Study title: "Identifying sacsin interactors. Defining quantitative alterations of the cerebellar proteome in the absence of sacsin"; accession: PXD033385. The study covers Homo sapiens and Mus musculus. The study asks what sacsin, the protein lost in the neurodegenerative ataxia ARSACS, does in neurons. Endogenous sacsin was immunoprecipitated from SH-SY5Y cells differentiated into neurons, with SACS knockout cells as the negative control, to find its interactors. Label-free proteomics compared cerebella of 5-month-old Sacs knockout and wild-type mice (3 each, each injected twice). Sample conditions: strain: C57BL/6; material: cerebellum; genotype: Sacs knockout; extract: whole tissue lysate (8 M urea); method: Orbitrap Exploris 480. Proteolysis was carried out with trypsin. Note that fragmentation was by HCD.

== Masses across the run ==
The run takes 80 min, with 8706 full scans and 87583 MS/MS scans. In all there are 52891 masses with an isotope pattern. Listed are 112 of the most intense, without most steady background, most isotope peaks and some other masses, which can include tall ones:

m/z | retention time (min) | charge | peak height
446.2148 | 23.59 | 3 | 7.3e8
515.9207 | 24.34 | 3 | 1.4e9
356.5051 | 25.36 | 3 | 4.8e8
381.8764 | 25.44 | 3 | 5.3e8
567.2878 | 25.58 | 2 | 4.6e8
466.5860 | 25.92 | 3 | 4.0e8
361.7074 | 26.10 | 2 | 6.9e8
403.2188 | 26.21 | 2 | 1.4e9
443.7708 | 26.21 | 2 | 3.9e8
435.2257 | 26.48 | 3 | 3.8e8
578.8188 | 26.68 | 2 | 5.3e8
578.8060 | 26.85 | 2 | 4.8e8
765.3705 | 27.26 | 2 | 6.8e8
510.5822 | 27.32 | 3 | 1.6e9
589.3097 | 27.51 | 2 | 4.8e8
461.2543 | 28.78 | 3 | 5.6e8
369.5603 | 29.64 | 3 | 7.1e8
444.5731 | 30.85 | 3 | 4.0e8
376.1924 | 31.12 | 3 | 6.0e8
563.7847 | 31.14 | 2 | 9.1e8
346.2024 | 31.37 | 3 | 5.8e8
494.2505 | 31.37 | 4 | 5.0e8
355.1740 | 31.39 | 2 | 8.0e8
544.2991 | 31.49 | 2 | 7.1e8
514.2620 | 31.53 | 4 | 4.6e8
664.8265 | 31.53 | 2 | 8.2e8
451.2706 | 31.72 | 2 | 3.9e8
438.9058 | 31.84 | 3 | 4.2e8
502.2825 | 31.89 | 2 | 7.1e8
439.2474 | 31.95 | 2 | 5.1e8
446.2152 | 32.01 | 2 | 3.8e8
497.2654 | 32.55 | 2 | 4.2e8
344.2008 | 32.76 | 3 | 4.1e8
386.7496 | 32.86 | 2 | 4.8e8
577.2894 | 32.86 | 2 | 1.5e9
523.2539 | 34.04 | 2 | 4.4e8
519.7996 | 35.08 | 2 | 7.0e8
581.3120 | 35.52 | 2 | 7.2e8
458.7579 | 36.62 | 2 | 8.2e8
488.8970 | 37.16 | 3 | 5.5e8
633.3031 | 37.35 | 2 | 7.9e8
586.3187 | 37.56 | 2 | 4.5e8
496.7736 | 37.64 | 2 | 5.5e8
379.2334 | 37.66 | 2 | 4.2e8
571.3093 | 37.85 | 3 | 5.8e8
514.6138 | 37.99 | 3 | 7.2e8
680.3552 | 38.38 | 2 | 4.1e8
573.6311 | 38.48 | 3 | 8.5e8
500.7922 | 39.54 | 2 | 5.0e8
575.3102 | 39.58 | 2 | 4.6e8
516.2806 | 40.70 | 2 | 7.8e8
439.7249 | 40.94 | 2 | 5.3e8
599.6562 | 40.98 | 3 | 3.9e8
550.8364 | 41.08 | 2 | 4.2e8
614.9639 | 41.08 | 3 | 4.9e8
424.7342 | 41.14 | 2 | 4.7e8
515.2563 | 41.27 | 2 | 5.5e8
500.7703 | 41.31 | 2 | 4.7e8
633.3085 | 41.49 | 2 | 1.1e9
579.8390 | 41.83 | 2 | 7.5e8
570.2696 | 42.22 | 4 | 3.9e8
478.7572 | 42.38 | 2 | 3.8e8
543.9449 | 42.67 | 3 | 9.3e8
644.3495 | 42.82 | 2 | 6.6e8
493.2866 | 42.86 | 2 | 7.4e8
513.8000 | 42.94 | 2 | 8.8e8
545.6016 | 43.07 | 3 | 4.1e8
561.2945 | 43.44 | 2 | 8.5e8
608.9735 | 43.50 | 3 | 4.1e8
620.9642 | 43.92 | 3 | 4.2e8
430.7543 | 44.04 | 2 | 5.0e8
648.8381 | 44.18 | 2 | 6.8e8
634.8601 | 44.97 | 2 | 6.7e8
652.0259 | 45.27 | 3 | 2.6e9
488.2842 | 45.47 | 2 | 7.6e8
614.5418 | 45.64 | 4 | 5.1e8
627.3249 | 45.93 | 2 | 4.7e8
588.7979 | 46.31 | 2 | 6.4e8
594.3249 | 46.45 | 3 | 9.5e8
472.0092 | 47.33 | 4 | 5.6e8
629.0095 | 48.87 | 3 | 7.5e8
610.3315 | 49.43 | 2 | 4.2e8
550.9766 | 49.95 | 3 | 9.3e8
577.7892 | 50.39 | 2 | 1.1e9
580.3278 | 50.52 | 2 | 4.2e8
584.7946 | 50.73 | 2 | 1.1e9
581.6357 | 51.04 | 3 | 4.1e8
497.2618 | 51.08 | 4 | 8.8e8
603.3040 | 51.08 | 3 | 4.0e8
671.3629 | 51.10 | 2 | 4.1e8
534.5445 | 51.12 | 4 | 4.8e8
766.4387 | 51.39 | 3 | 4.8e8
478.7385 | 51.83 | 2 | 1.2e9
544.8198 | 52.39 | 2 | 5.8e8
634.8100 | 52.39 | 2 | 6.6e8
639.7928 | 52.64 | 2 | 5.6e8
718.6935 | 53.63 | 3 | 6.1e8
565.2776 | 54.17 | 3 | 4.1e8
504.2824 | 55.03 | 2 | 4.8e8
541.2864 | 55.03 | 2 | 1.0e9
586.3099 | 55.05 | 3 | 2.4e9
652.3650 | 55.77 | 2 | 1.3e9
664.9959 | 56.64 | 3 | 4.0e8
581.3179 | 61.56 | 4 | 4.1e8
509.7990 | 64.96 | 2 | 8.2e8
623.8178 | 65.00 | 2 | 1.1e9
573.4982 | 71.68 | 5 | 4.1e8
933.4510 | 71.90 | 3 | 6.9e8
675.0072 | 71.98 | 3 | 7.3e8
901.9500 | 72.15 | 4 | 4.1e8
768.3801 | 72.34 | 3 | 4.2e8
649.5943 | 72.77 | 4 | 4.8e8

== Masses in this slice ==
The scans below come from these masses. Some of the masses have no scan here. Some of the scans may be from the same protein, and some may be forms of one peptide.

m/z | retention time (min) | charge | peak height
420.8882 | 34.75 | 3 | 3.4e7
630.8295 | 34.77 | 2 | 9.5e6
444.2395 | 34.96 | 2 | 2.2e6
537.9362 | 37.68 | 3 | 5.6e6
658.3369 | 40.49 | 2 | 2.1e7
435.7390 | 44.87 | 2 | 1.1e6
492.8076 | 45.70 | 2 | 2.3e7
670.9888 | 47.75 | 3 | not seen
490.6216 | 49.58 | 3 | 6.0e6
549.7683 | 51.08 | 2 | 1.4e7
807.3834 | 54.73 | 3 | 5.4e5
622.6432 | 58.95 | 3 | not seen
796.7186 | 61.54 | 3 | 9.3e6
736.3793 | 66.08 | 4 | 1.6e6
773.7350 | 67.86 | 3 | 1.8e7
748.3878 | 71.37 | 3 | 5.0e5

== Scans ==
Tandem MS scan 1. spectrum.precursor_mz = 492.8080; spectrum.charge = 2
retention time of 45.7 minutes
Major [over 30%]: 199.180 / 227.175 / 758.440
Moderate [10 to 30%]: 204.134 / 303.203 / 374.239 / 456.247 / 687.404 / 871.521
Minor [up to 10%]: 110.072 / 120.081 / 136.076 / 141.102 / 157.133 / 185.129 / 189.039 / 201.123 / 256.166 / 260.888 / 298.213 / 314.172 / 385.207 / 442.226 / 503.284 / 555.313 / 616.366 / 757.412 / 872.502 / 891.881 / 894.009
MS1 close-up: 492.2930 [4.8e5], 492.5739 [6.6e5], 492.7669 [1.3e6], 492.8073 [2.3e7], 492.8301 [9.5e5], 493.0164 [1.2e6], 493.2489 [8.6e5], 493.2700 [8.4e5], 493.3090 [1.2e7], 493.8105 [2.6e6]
Peak labels: internal LA-CO 157.133 | internal LA 185.129 | a2 199.180 | y2 204.134 | b2 227.175 | internal LAA 256.166 | b3 298.213 | y3 303.203 | internal ALE 314.172 | y4 374.239 | internal AALE 385.207 | y5 503.284 | y6 616.366 | y7 687.404 | y8 758.440 | y9 871.521
ID: ILAALEAVGK
Confidence in the match: 0.99
Lower-ranked matches: none in contention

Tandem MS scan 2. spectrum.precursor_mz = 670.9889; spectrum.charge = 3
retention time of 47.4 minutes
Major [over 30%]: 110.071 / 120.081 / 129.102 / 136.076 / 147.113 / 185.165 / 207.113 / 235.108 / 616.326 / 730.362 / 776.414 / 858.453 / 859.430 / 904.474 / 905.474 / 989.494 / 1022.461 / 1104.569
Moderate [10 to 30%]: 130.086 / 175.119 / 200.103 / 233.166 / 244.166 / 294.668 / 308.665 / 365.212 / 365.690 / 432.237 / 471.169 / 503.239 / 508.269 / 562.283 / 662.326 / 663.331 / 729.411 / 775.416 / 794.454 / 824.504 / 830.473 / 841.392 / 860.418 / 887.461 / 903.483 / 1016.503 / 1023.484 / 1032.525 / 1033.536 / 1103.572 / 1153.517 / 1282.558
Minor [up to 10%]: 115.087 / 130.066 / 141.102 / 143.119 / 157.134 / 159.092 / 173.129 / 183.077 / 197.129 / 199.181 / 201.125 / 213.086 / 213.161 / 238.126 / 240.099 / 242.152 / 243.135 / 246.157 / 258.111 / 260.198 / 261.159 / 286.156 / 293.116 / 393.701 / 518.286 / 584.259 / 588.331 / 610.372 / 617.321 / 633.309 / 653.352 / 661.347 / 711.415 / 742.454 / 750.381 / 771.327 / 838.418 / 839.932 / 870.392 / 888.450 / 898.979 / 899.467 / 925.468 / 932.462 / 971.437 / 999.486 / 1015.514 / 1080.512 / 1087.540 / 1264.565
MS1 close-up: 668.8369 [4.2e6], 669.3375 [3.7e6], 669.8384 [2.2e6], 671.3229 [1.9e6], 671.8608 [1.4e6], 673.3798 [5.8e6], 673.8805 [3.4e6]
Peak labels: y1-H2O 129.102 | y1-NH3 130.086 | immonium Y 136.076 | y1 147.113 | y2 260.198 | b5²⁺ 308.665 | b6²⁺ 365.212 | y6²⁺ 365.690 | b4 503.239 | y4 518.286 | internal PDEEL 584.259 | a5 588.331 | b5 616.326 | y5 633.309 | b6 729.411 | y6 730.362 | b7-CH4SO 794.454 | y7-H2O 841.392 | b7 858.453 | b8 989.494 | y8 1022.461 | y9 1153.517 | b10-NH3 1264.565 | y10 1282.558
ID: RAM(ox)QIIEMYEPDEELK
Confidence in the match: 0.99
Lower-ranked matches: none in contention

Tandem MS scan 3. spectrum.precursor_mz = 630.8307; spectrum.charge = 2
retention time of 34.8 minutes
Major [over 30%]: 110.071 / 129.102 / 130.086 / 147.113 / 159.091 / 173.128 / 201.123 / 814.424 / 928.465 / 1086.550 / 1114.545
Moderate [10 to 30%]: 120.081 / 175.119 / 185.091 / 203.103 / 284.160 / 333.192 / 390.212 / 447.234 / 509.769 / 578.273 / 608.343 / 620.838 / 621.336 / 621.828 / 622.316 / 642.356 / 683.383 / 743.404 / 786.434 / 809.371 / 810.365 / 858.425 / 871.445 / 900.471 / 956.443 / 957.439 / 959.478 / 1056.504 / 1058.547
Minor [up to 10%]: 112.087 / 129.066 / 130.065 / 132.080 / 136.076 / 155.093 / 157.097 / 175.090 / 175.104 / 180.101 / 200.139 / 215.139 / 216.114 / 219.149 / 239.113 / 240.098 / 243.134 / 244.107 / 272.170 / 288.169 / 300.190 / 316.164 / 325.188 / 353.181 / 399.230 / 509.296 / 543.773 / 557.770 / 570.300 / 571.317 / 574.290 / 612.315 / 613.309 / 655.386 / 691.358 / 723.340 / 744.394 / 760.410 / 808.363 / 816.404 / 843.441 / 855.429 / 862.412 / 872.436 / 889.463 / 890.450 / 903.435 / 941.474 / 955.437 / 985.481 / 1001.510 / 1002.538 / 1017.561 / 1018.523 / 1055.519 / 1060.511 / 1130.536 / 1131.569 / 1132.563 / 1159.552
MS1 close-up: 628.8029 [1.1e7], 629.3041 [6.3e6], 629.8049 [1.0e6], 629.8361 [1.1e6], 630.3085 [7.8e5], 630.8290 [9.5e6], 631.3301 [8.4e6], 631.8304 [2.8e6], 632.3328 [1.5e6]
Peak labels: immonium R-NH3 112.087 | y1-H2O 129.102 | y1-NH3 130.086 | y1 147.113 | immonium W 159.091 | a2 215.139 | internal GW-CO 216.114 | b2 243.134 | internal GW 244.107 | y2-NH3 316.164 | y2 333.192 | y3 390.212 | b3 399.230 | y4 447.234 | y9²⁺ 509.769 | b10²⁺ 557.770 | b5 570.300 | y10²⁺ 574.290 | y5 578.273 | p-H2O²⁺ 621.828 | p-NH3²⁺ 622.316 | a6 655.386 | b6 683.383 | y6 691.358 | b7 814.424 | b8 871.445 | a9 900.471 | b9 928.465 | y9 1018.523 | a10 1086.550 | b10 1114.545 | y10-NH3 1130.536
ID: LERGNLMGGWK
Confidence in the match: 0.99
Lower-ranked matches: none in contention

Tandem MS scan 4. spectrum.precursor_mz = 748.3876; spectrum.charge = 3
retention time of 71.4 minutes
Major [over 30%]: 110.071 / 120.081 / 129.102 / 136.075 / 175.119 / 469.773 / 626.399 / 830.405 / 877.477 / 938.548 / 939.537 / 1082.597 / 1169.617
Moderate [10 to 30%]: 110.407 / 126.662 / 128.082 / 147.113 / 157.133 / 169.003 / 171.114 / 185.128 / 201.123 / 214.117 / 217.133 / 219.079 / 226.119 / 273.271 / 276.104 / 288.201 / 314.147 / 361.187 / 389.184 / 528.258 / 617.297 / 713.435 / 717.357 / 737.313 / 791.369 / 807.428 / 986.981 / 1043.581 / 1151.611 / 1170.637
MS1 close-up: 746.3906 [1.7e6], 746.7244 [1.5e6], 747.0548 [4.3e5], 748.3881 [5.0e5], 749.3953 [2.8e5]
Peak labels: immonium F 120.081 | internal GI 171.114 | y1 175.119 | internal VN 214.117 | b2 219.079 | internal PQ 226.119 | b3 276.104 | y2 288.201 | a4 361.187 | b4 389.184 | y8²⁺ 469.773 | b6 617.297 | y5 626.399 | y6 713.435 | b8 830.405 | y8 938.548 | y10 1082.597 | y11-H2O 1151.611 | y11 1169.617
ID: M(ox)AGILDVNPFSGSPQSPQLIR
Confidence in the match: 0.99
Lower-ranked matches: none in contention

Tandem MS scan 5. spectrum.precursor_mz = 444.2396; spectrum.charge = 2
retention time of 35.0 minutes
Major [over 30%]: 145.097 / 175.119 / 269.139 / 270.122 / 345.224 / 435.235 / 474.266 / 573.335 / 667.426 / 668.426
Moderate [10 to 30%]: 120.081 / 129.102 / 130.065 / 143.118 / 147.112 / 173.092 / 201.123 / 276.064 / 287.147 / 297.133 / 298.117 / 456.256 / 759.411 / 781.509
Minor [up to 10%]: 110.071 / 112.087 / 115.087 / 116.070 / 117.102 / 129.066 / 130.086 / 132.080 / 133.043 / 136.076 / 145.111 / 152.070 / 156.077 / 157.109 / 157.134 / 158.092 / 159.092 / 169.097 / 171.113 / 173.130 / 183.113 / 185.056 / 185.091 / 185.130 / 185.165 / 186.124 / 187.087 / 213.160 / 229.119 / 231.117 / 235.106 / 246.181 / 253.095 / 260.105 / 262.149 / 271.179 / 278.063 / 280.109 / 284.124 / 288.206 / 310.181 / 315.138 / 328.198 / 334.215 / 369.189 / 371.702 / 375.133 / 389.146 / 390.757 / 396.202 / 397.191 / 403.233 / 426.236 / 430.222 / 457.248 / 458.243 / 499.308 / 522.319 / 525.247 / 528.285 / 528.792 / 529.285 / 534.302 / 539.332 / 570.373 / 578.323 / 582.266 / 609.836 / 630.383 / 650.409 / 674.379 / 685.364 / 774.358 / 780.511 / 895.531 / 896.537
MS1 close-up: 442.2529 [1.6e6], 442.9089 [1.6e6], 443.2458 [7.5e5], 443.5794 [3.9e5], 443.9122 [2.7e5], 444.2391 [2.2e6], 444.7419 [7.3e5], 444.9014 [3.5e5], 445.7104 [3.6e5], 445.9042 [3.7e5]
Peak labels: immonium R-NH3 112.087 | internal GL-CO 143.118 | y1-H2O 157.109 | y1-NH3 158.092 | immonium W 159.092 | internal GL 171.113 | y1 175.119 | internal VE-CO 201.123 | internal VE 229.119 | y2-NH3 271.179 | a2 287.147 | y2 288.206 | b2-H2O 297.133 | b2-NH3 298.117 | y3-NH3 328.198 | y3 345.224 | b3-H2O 396.202 | b3-NH3 397.191 | p-H2O²⁺ 435.235 | y4-H2O 456.256 | y4 474.266 | b4-H2O 525.247 | y5 573.335 | b5-H2O 582.266 | y6 759.411
ID: QWVEGLR
Confidence in the match: 0.99
Lower-ranked matches: none in contention
Probably co-isolated: TAVC(cam)DIPPRGLK [z=3] - y1 147.112 | b2 173.092 | y5 570.373 | y6 667.426 | y7 780.511 | y8 895.531

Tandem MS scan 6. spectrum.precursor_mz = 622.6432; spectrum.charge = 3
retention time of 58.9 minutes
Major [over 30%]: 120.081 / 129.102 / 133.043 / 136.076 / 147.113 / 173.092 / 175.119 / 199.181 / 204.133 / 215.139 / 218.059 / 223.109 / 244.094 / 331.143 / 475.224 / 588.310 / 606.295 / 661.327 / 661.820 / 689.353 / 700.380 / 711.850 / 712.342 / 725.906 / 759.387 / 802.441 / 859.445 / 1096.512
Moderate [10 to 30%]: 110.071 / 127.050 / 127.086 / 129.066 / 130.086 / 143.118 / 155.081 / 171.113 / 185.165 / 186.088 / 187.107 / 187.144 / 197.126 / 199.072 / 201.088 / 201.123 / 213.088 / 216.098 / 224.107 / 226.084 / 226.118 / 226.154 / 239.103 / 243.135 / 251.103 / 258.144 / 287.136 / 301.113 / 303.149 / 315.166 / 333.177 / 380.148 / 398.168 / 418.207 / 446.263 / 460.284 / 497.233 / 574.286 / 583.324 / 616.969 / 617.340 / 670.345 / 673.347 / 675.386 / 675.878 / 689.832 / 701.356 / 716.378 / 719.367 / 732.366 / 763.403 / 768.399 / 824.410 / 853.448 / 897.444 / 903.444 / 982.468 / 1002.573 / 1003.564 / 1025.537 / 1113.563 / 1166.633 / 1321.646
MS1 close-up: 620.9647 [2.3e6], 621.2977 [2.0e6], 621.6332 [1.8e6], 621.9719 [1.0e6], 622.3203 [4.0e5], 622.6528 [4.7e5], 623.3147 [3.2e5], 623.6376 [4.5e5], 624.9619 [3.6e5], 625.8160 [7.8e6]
Peak labels: immonium F 120.081 | y1-H2O 129.102 | y1-NH3 130.086 | a1 133.043 | y1 147.113 | y2-NH3 187.107 | y2 204.133 | b2 218.059 | a3 303.149 | y3-H2O 315.166 | b3 331.143 | y3 333.177 | y4 446.263 | y5 606.295 | p-NH3³⁺ 616.969 | y11²⁺ 661.327 | y6-H2O 701.356 | y12²⁺ 711.850 | y6 719.367 | y13-H2O²⁺ 759.387 | y13²⁺ 768.399 | y15²⁺ 853.448 | b9-H2O 982.468 | y9 1096.512 | y11 1321.646
ID: C(cam)GILTPKDDFLC(cam)LEGK
Confidence in the match: 0.99
Lower-ranked matches: none in contention

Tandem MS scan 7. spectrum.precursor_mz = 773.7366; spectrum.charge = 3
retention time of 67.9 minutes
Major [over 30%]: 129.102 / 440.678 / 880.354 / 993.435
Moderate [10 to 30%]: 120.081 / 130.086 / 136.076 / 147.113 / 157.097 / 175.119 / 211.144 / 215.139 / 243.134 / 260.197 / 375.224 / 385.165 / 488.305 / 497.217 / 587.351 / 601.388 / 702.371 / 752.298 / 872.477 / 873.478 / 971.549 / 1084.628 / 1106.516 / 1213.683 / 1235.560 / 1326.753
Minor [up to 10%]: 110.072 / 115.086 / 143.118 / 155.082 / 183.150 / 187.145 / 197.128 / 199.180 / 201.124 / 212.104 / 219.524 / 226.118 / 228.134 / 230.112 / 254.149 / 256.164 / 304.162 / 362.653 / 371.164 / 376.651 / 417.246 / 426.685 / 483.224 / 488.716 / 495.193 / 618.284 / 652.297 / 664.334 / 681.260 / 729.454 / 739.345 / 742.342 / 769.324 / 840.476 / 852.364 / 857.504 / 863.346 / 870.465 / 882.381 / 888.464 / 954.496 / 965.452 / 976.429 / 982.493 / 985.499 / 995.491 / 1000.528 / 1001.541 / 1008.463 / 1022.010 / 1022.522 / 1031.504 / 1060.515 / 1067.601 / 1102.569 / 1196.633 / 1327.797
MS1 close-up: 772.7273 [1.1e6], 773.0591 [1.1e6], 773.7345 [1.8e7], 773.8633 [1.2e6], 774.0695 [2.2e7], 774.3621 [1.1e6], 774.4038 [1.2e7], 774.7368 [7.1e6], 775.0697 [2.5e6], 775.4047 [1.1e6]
Peak labels: immonium H 110.072 | y1-H2O 129.102 | y1-NH3 130.086 | y1 147.113 | internal LE-CO 215.139 | internal LN 228.134 | internal LE 243.134 | y2 260.197 | internal NQQ 371.164 | y3 375.224 | b8²⁺ 376.651 | b9²⁺ 440.678 | y4 488.305 | b10-NH3²⁺ 488.716 | b5 495.193 | b10²⁺ 497.217 | y5 601.388 | b12²⁺ 618.284 | b7 681.260 | y6 729.454 | b8 752.298 | y7-NH3 840.476 | y7 857.504 | b9 880.354 | y8 971.549 | b10-NH3 976.429 | b10 993.435 | b19-NH3²⁺ 1022.010 | y9-NH3 1067.601 | y9 1084.628 | b11 1106.516 | y10-NH3 1196.633 | y10 1213.683 | b12 1235.560 | y11 1326.753
ID: NGGHEADAQILELNQQLLDLK
Confidence in the match: 0.99
Lower-ranked matches: none in contention

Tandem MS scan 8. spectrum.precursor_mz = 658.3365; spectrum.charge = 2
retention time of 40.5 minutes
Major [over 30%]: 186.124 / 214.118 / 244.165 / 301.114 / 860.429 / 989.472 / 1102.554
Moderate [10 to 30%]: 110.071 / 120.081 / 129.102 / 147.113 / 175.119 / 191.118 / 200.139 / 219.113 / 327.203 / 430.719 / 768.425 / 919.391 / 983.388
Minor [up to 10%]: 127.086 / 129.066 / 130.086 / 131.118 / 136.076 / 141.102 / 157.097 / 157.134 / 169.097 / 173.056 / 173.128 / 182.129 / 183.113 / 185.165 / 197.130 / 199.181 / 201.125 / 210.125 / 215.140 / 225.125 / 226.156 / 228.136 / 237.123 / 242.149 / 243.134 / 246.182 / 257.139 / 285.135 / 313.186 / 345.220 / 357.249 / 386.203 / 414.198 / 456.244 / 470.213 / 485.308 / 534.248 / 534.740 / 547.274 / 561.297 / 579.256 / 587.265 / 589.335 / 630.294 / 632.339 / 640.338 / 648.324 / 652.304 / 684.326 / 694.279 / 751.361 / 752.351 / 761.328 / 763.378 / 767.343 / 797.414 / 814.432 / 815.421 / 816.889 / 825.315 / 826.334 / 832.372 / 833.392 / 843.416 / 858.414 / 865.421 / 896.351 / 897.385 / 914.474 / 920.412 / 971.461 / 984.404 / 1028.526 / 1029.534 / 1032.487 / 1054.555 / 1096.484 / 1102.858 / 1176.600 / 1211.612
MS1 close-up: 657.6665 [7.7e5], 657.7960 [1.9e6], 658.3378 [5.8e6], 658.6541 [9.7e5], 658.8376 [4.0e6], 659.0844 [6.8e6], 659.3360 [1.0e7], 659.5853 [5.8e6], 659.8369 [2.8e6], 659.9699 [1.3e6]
Peak labels: y1 175.119 | a2 186.124 | b2 214.118 | b3 327.203 | y3 345.220 | y8²⁺ 430.719 | b4 456.244 | y5 561.297 | y6 632.339 | y7 763.378 | y8 860.429 | y9 989.472 | y10 1102.554
ID: NVIEPMASEGLR
Confidence in the match: 0.99
Lower-ranked matches: none in contention

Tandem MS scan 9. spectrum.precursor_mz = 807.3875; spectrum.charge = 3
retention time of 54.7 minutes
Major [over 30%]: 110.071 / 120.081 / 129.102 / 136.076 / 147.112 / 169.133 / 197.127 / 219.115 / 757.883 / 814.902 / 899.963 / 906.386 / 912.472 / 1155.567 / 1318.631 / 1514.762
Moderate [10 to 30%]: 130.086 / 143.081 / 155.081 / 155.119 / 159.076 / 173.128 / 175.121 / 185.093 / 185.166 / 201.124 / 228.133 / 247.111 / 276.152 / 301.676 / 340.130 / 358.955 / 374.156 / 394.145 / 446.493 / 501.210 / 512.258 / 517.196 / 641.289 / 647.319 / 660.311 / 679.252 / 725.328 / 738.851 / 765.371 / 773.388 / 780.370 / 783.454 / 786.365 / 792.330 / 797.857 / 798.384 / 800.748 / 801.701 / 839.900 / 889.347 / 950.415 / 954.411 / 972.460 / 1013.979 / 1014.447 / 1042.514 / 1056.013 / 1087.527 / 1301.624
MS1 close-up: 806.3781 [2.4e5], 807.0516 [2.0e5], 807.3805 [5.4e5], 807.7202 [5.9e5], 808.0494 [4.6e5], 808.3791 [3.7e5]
Peak labels: immonium F 120.081 | y1-H2O 129.102 | y1-NH3 130.086 | immonium Y 136.076 | y1 147.112 | internal PV-CO 169.133 | internal PV 197.127 | a2 219.115 | internal LN 228.133 | b2 247.111 | b3 394.145 | y8-H2O²⁺ 512.258 | b6 679.252 | y12²⁺ 757.883 | y6 783.454 | b7 792.330 | p-NH3³⁺ 801.701 | y13²⁺ 814.902 | b8-NH3 889.347 | y15²⁺ 899.963 | b8 906.386 | y18²⁺ 1087.527 | y9 1155.567 | y10-NH3 1301.624 | y10 1318.631 | y12 1514.762
ID: M(ox)VM(ox)NNGLNPVYNEESFVFRK
Confidence in the match: 0.90
Lower-ranked matches: none in contention

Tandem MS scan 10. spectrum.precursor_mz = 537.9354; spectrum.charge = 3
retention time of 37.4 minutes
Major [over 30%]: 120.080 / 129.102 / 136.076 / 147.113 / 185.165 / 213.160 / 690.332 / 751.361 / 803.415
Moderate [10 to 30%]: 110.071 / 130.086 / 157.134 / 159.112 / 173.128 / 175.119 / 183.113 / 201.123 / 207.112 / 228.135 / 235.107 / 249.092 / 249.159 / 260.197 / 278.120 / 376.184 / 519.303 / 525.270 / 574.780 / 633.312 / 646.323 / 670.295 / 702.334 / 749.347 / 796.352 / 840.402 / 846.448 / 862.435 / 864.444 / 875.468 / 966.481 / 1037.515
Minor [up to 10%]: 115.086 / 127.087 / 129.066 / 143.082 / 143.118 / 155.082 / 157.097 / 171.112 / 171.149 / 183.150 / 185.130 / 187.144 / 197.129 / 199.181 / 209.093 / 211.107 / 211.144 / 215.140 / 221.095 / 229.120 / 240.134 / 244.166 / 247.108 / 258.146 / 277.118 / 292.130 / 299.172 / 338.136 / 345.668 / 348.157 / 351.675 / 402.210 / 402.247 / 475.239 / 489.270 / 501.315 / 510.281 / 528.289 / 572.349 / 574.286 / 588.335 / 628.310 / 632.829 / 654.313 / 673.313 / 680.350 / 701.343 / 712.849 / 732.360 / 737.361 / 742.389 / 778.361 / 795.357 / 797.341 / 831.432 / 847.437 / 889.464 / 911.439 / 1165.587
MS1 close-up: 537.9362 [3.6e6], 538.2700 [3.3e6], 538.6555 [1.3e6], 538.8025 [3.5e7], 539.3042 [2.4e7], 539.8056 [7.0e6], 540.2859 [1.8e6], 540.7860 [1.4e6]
Peak labels: immonium H 110.071 | immonium Y 136.076 | y1 175.119 | a2 221.095 | internal IGG 228.135 | b2 249.092 | internal VQA 299.172 | y6²⁺ 345.668 | b3 348.157 | y7²⁺ 402.210 | y3 475.239 | y10-H2O²⁺ 574.286 | y10-NH3²⁺ 574.780 | b6-H2O 628.310 | y11²⁺ 632.829 | y5 633.312 | b6 646.323 | y6-NH3 673.313 | y6 690.332 | y7 803.415 | y8 966.481 | y9 1037.515 | y10 1165.587
ID: M(ox)TVVQAYIGGTHYR
Confidence in the match: 0.99
Lower-ranked matches: none in contention

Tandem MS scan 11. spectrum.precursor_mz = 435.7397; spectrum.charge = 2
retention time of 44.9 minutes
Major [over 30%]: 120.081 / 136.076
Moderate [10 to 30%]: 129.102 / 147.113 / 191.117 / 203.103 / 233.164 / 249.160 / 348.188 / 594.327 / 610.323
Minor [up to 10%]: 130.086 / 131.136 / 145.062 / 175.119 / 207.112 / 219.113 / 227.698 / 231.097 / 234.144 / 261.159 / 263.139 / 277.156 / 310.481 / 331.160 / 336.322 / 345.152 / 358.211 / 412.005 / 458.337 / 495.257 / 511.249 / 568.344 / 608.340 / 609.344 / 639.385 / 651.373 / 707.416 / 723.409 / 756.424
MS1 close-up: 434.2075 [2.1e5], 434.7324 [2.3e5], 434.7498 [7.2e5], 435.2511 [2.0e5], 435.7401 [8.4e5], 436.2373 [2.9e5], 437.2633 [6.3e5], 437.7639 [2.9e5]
Peak labels: immonium F 120.081 | y1-H2O 129.102 | y1-NH3 130.086 | immonium Y 136.076 | y1 147.113 | a2 249.160 | y2 261.159 | b2 277.156 | y3-NH3 331.160 | y3 348.188 | y5 594.327 | b5 610.323 | y6 707.416
ID: YLFVSNK
Confidence in the match: 0.95
Lower-ranked matches: none in contention

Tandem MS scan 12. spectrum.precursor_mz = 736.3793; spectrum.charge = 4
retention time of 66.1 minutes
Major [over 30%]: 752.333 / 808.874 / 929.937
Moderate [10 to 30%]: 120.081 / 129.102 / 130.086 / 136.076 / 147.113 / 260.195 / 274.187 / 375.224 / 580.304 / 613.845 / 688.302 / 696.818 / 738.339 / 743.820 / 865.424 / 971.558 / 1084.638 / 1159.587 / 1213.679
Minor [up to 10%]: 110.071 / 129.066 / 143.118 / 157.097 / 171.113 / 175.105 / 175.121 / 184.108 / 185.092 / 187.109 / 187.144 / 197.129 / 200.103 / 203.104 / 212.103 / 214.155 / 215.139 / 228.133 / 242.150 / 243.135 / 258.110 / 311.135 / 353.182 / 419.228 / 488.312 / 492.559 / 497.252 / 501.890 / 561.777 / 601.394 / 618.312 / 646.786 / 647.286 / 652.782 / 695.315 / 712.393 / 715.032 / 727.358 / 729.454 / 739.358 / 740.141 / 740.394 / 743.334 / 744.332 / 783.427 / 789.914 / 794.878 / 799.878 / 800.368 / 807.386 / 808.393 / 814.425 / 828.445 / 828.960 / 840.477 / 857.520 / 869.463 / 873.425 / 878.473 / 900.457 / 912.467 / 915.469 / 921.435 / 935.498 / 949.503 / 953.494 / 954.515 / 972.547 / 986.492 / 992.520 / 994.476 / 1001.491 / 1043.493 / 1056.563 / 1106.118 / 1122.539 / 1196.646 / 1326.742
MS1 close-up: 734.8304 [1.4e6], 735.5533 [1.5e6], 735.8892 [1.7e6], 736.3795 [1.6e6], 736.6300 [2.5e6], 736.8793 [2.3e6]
Against scan 7, the neutral mass is about 623.30 Da heavier. Recurring here: scan 7's y4, y5, y6, y7, y8, y9, y10 and y11. Shifted by that mass, divided by the ion's charge: that scan's b8²⁺ to 688.302 (b14²⁺ here), b9²⁺ to 752.333 (b15²⁺ here), b10²⁺ to 808.874 (b16²⁺ here), b12²⁺ to 929.937 (b18²⁺ here).
Peak labels: immonium H 110.071 | y1-H2O 129.102 | y1-NH3 130.086 | y1 147.113 | internal PS-CO 157.097 | a2 184.108 | internal PS 185.092 | internal AQ 200.103 | b2 212.103 | internal QI-CO 214.155 | internal LE-CO 215.139 | internal LN 228.133 | internal QI 242.150 | internal LE 243.135 | internal ADA 258.110 | y2 260.195 | internal PPSA 353.182 | y3 375.224 | y4 488.312 | b15³⁺ 501.890 | y5 601.394 | b13²⁺ 652.782 | b14²⁺ 688.302 | y6 729.454 | b7 738.339 | b15-H2O²⁺ 743.334 | b15-NH3²⁺ 743.820 | b15²⁺ 752.333 | b16-H2O²⁺ 799.878 | b16-NH3²⁺ 800.368 | b16²⁺ 808.874 | y7-NH3 840.477 | y7 857.520 | b17²⁺ 865.424 | b18-NH3²⁺ 921.435 | b18²⁺ 929.937 | y8-NH3 954.515 | y8 971.558 | b19²⁺ 986.492 | b20²⁺ 1043.493 | y9 1084.638 | y10-NH3 1196.646 | y10 1213.679 | y11 1326.742
ID: NPPSARN(deam)GGHEADAQILELNQQLLDLK
Confidence in the match: 0.85
Lower-ranked matches: another sequence or form, probability 0.15

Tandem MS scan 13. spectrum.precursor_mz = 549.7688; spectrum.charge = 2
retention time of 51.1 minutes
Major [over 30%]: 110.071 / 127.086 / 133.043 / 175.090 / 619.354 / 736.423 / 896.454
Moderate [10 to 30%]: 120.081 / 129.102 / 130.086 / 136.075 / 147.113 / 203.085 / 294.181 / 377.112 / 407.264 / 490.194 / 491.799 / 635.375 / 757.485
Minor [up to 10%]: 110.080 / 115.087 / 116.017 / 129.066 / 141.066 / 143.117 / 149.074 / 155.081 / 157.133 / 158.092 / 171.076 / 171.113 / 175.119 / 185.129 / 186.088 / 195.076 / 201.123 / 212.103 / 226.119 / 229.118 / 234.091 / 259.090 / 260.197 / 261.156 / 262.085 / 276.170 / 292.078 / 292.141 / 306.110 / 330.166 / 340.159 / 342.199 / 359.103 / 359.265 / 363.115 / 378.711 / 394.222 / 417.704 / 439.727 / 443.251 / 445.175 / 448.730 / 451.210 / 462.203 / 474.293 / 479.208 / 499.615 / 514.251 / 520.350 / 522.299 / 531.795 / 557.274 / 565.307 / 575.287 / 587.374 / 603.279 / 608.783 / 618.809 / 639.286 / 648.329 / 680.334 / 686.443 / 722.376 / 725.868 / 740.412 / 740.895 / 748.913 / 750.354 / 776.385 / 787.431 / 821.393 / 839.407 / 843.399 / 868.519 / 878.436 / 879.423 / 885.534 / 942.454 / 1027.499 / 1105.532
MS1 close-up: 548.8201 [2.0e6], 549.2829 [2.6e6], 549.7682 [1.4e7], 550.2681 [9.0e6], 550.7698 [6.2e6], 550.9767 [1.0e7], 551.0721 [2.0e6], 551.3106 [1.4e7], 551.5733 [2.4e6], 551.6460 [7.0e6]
Peak labels: immonium F 120.081 | y1-H2O 129.102 | y1-NH3 130.086 | immonium C(cam) 133.043 | y1 147.113 | a2 175.090 | b2 203.085 | y2-H2O 276.170 | y2 294.181 | internal TDI 330.166 | internal C(cam)TD-H2O 359.103 | b3 363.115 | internal C(cam)TD 377.112 | y3 407.264 | y7-H2O²⁺ 439.727 | internal TDIL 443.251 | y7²⁺ 448.730 | internal C(cam)TDI 490.194 | y8²⁺ 514.251 | y4 520.350 | y5 635.375 | y6 736.423 | y7-H2O 878.436 | y7-NH3 879.423 | y7 896.454 | y8 1027.499
ID: AMC(cam)TDILFK
Confidence in the match: 0.99
Lower-ranked matches: none in contention

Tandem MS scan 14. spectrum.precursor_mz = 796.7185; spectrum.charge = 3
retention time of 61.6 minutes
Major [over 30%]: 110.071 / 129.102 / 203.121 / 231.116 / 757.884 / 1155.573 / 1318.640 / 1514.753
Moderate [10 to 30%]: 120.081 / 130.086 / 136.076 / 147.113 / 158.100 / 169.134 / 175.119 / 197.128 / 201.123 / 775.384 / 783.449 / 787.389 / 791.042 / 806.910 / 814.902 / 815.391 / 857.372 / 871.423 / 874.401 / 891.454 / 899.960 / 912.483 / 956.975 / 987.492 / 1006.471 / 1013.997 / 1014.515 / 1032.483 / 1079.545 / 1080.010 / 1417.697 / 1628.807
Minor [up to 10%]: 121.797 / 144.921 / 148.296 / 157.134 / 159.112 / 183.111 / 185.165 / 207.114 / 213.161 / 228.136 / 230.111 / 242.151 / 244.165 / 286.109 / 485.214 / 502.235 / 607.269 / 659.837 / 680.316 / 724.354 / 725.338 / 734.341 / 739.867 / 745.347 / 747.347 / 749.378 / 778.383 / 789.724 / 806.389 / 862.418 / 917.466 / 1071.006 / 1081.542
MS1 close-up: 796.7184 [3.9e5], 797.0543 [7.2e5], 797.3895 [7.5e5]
Relative to scan 9, this peptide measures about 32.01 Da lighter. The peaks in common include that scan's y1, y6, y9, y10, y12, y12²⁺, y13²⁺ and y15²⁺.
Peak labels: immonium F 120.081 | y1-H2O 129.102 | y1-NH3 130.086 | immonium Y 136.076 | y1 147.113 | internal PV-CO 169.134 | internal PV 197.128 | a2 203.121 | internal LN 228.136 | b2 231.116 | y12-NH3²⁺ 749.378 | y12²⁺ 757.884 | y6 783.449 | p-NH3³⁺ 791.042 | y13-NH3²⁺ 806.389 | y13²⁺ 814.902 | b8-NH3 857.372 | b8 874.401 | y15-NH3²⁺ 891.454 | y15²⁺ 899.960 | y7 912.483 | y16²⁺ 956.975 | y17²⁺ 1013.997 | y18-NH3²⁺ 1071.006 | y9 1155.573 | y10 1318.640 | y11 1417.697 | y12 1514.753 | y13 1628.807
ID: MVMNNGLNPVYNEESFVFRK
Confidence in the match: 0.99
Lower-ranked matches: none in contention

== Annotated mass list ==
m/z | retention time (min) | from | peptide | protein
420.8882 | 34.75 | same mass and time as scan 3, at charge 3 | LERGNLMGGWK | Cbln1 (or a close relative)
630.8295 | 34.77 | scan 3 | LERGNLMGGWK | Cbln1 (or a close relative)
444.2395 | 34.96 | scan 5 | QWVEGLR | Plcb4
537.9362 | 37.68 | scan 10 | M(ox)TVVQAYIGGTHYR | Atp2b4
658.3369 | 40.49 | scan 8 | NVIEPMASEGLR | Atp2b4
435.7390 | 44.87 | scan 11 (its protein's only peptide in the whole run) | YLFVSNK | Cog3 (rests on one peptide)
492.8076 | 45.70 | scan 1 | ILAALEAVGK | Plcb4
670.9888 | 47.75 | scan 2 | RAM(ox)QIIEMYEPDEELK | Plcb4
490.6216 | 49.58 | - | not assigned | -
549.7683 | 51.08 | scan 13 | AMC(cam)TDILFK | Plcb4
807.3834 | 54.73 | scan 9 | M(ox)VM(ox)NNGLNPVYNEESFVFRK | Plcb4
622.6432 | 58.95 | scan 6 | C(cam)GILTPKDDFLC(cam)LEGK | Atp2b4
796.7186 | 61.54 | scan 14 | MVMNNGLNPVYNEESFVFRK | Plcb4
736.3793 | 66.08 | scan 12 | NPPSARN(deam)GGHEADAQILELNQQLLDLK | Mapre3
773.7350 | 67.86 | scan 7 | NGGHEADAQILELNQQLLDLK | Mapre3
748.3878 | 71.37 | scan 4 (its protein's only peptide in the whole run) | M(ox)AGILDVNPFSGSPQSPQLIR | Ndc1 (rests on one peptide)

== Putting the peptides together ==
- Scans 1, 2, 5, 9, 13 and 14: 5 peptides of 1-phosphatidylinositol 4,5-bisphosphate phosphodiesterase (Plcb4, Q91UZ1). These scans cover residues 79-88, 124-130, 267-282, 378-386 and 742-761 of its 1175 residues.
- Scans 6, 8 and 10: 3 peptides of Plasma membrane calcium-transporting ATPase 4 (Atp2b4, Q6Q477). These scans cover residues 476-489, 626-637 and 711-726 of its 1205 residues.
- Scans 7 and 12: 2 peptides of Microtubule-associated protein RP/EB family member 3 (Mapre3, Q6PER3). These scans cover residues 187-213 of its 281 residues.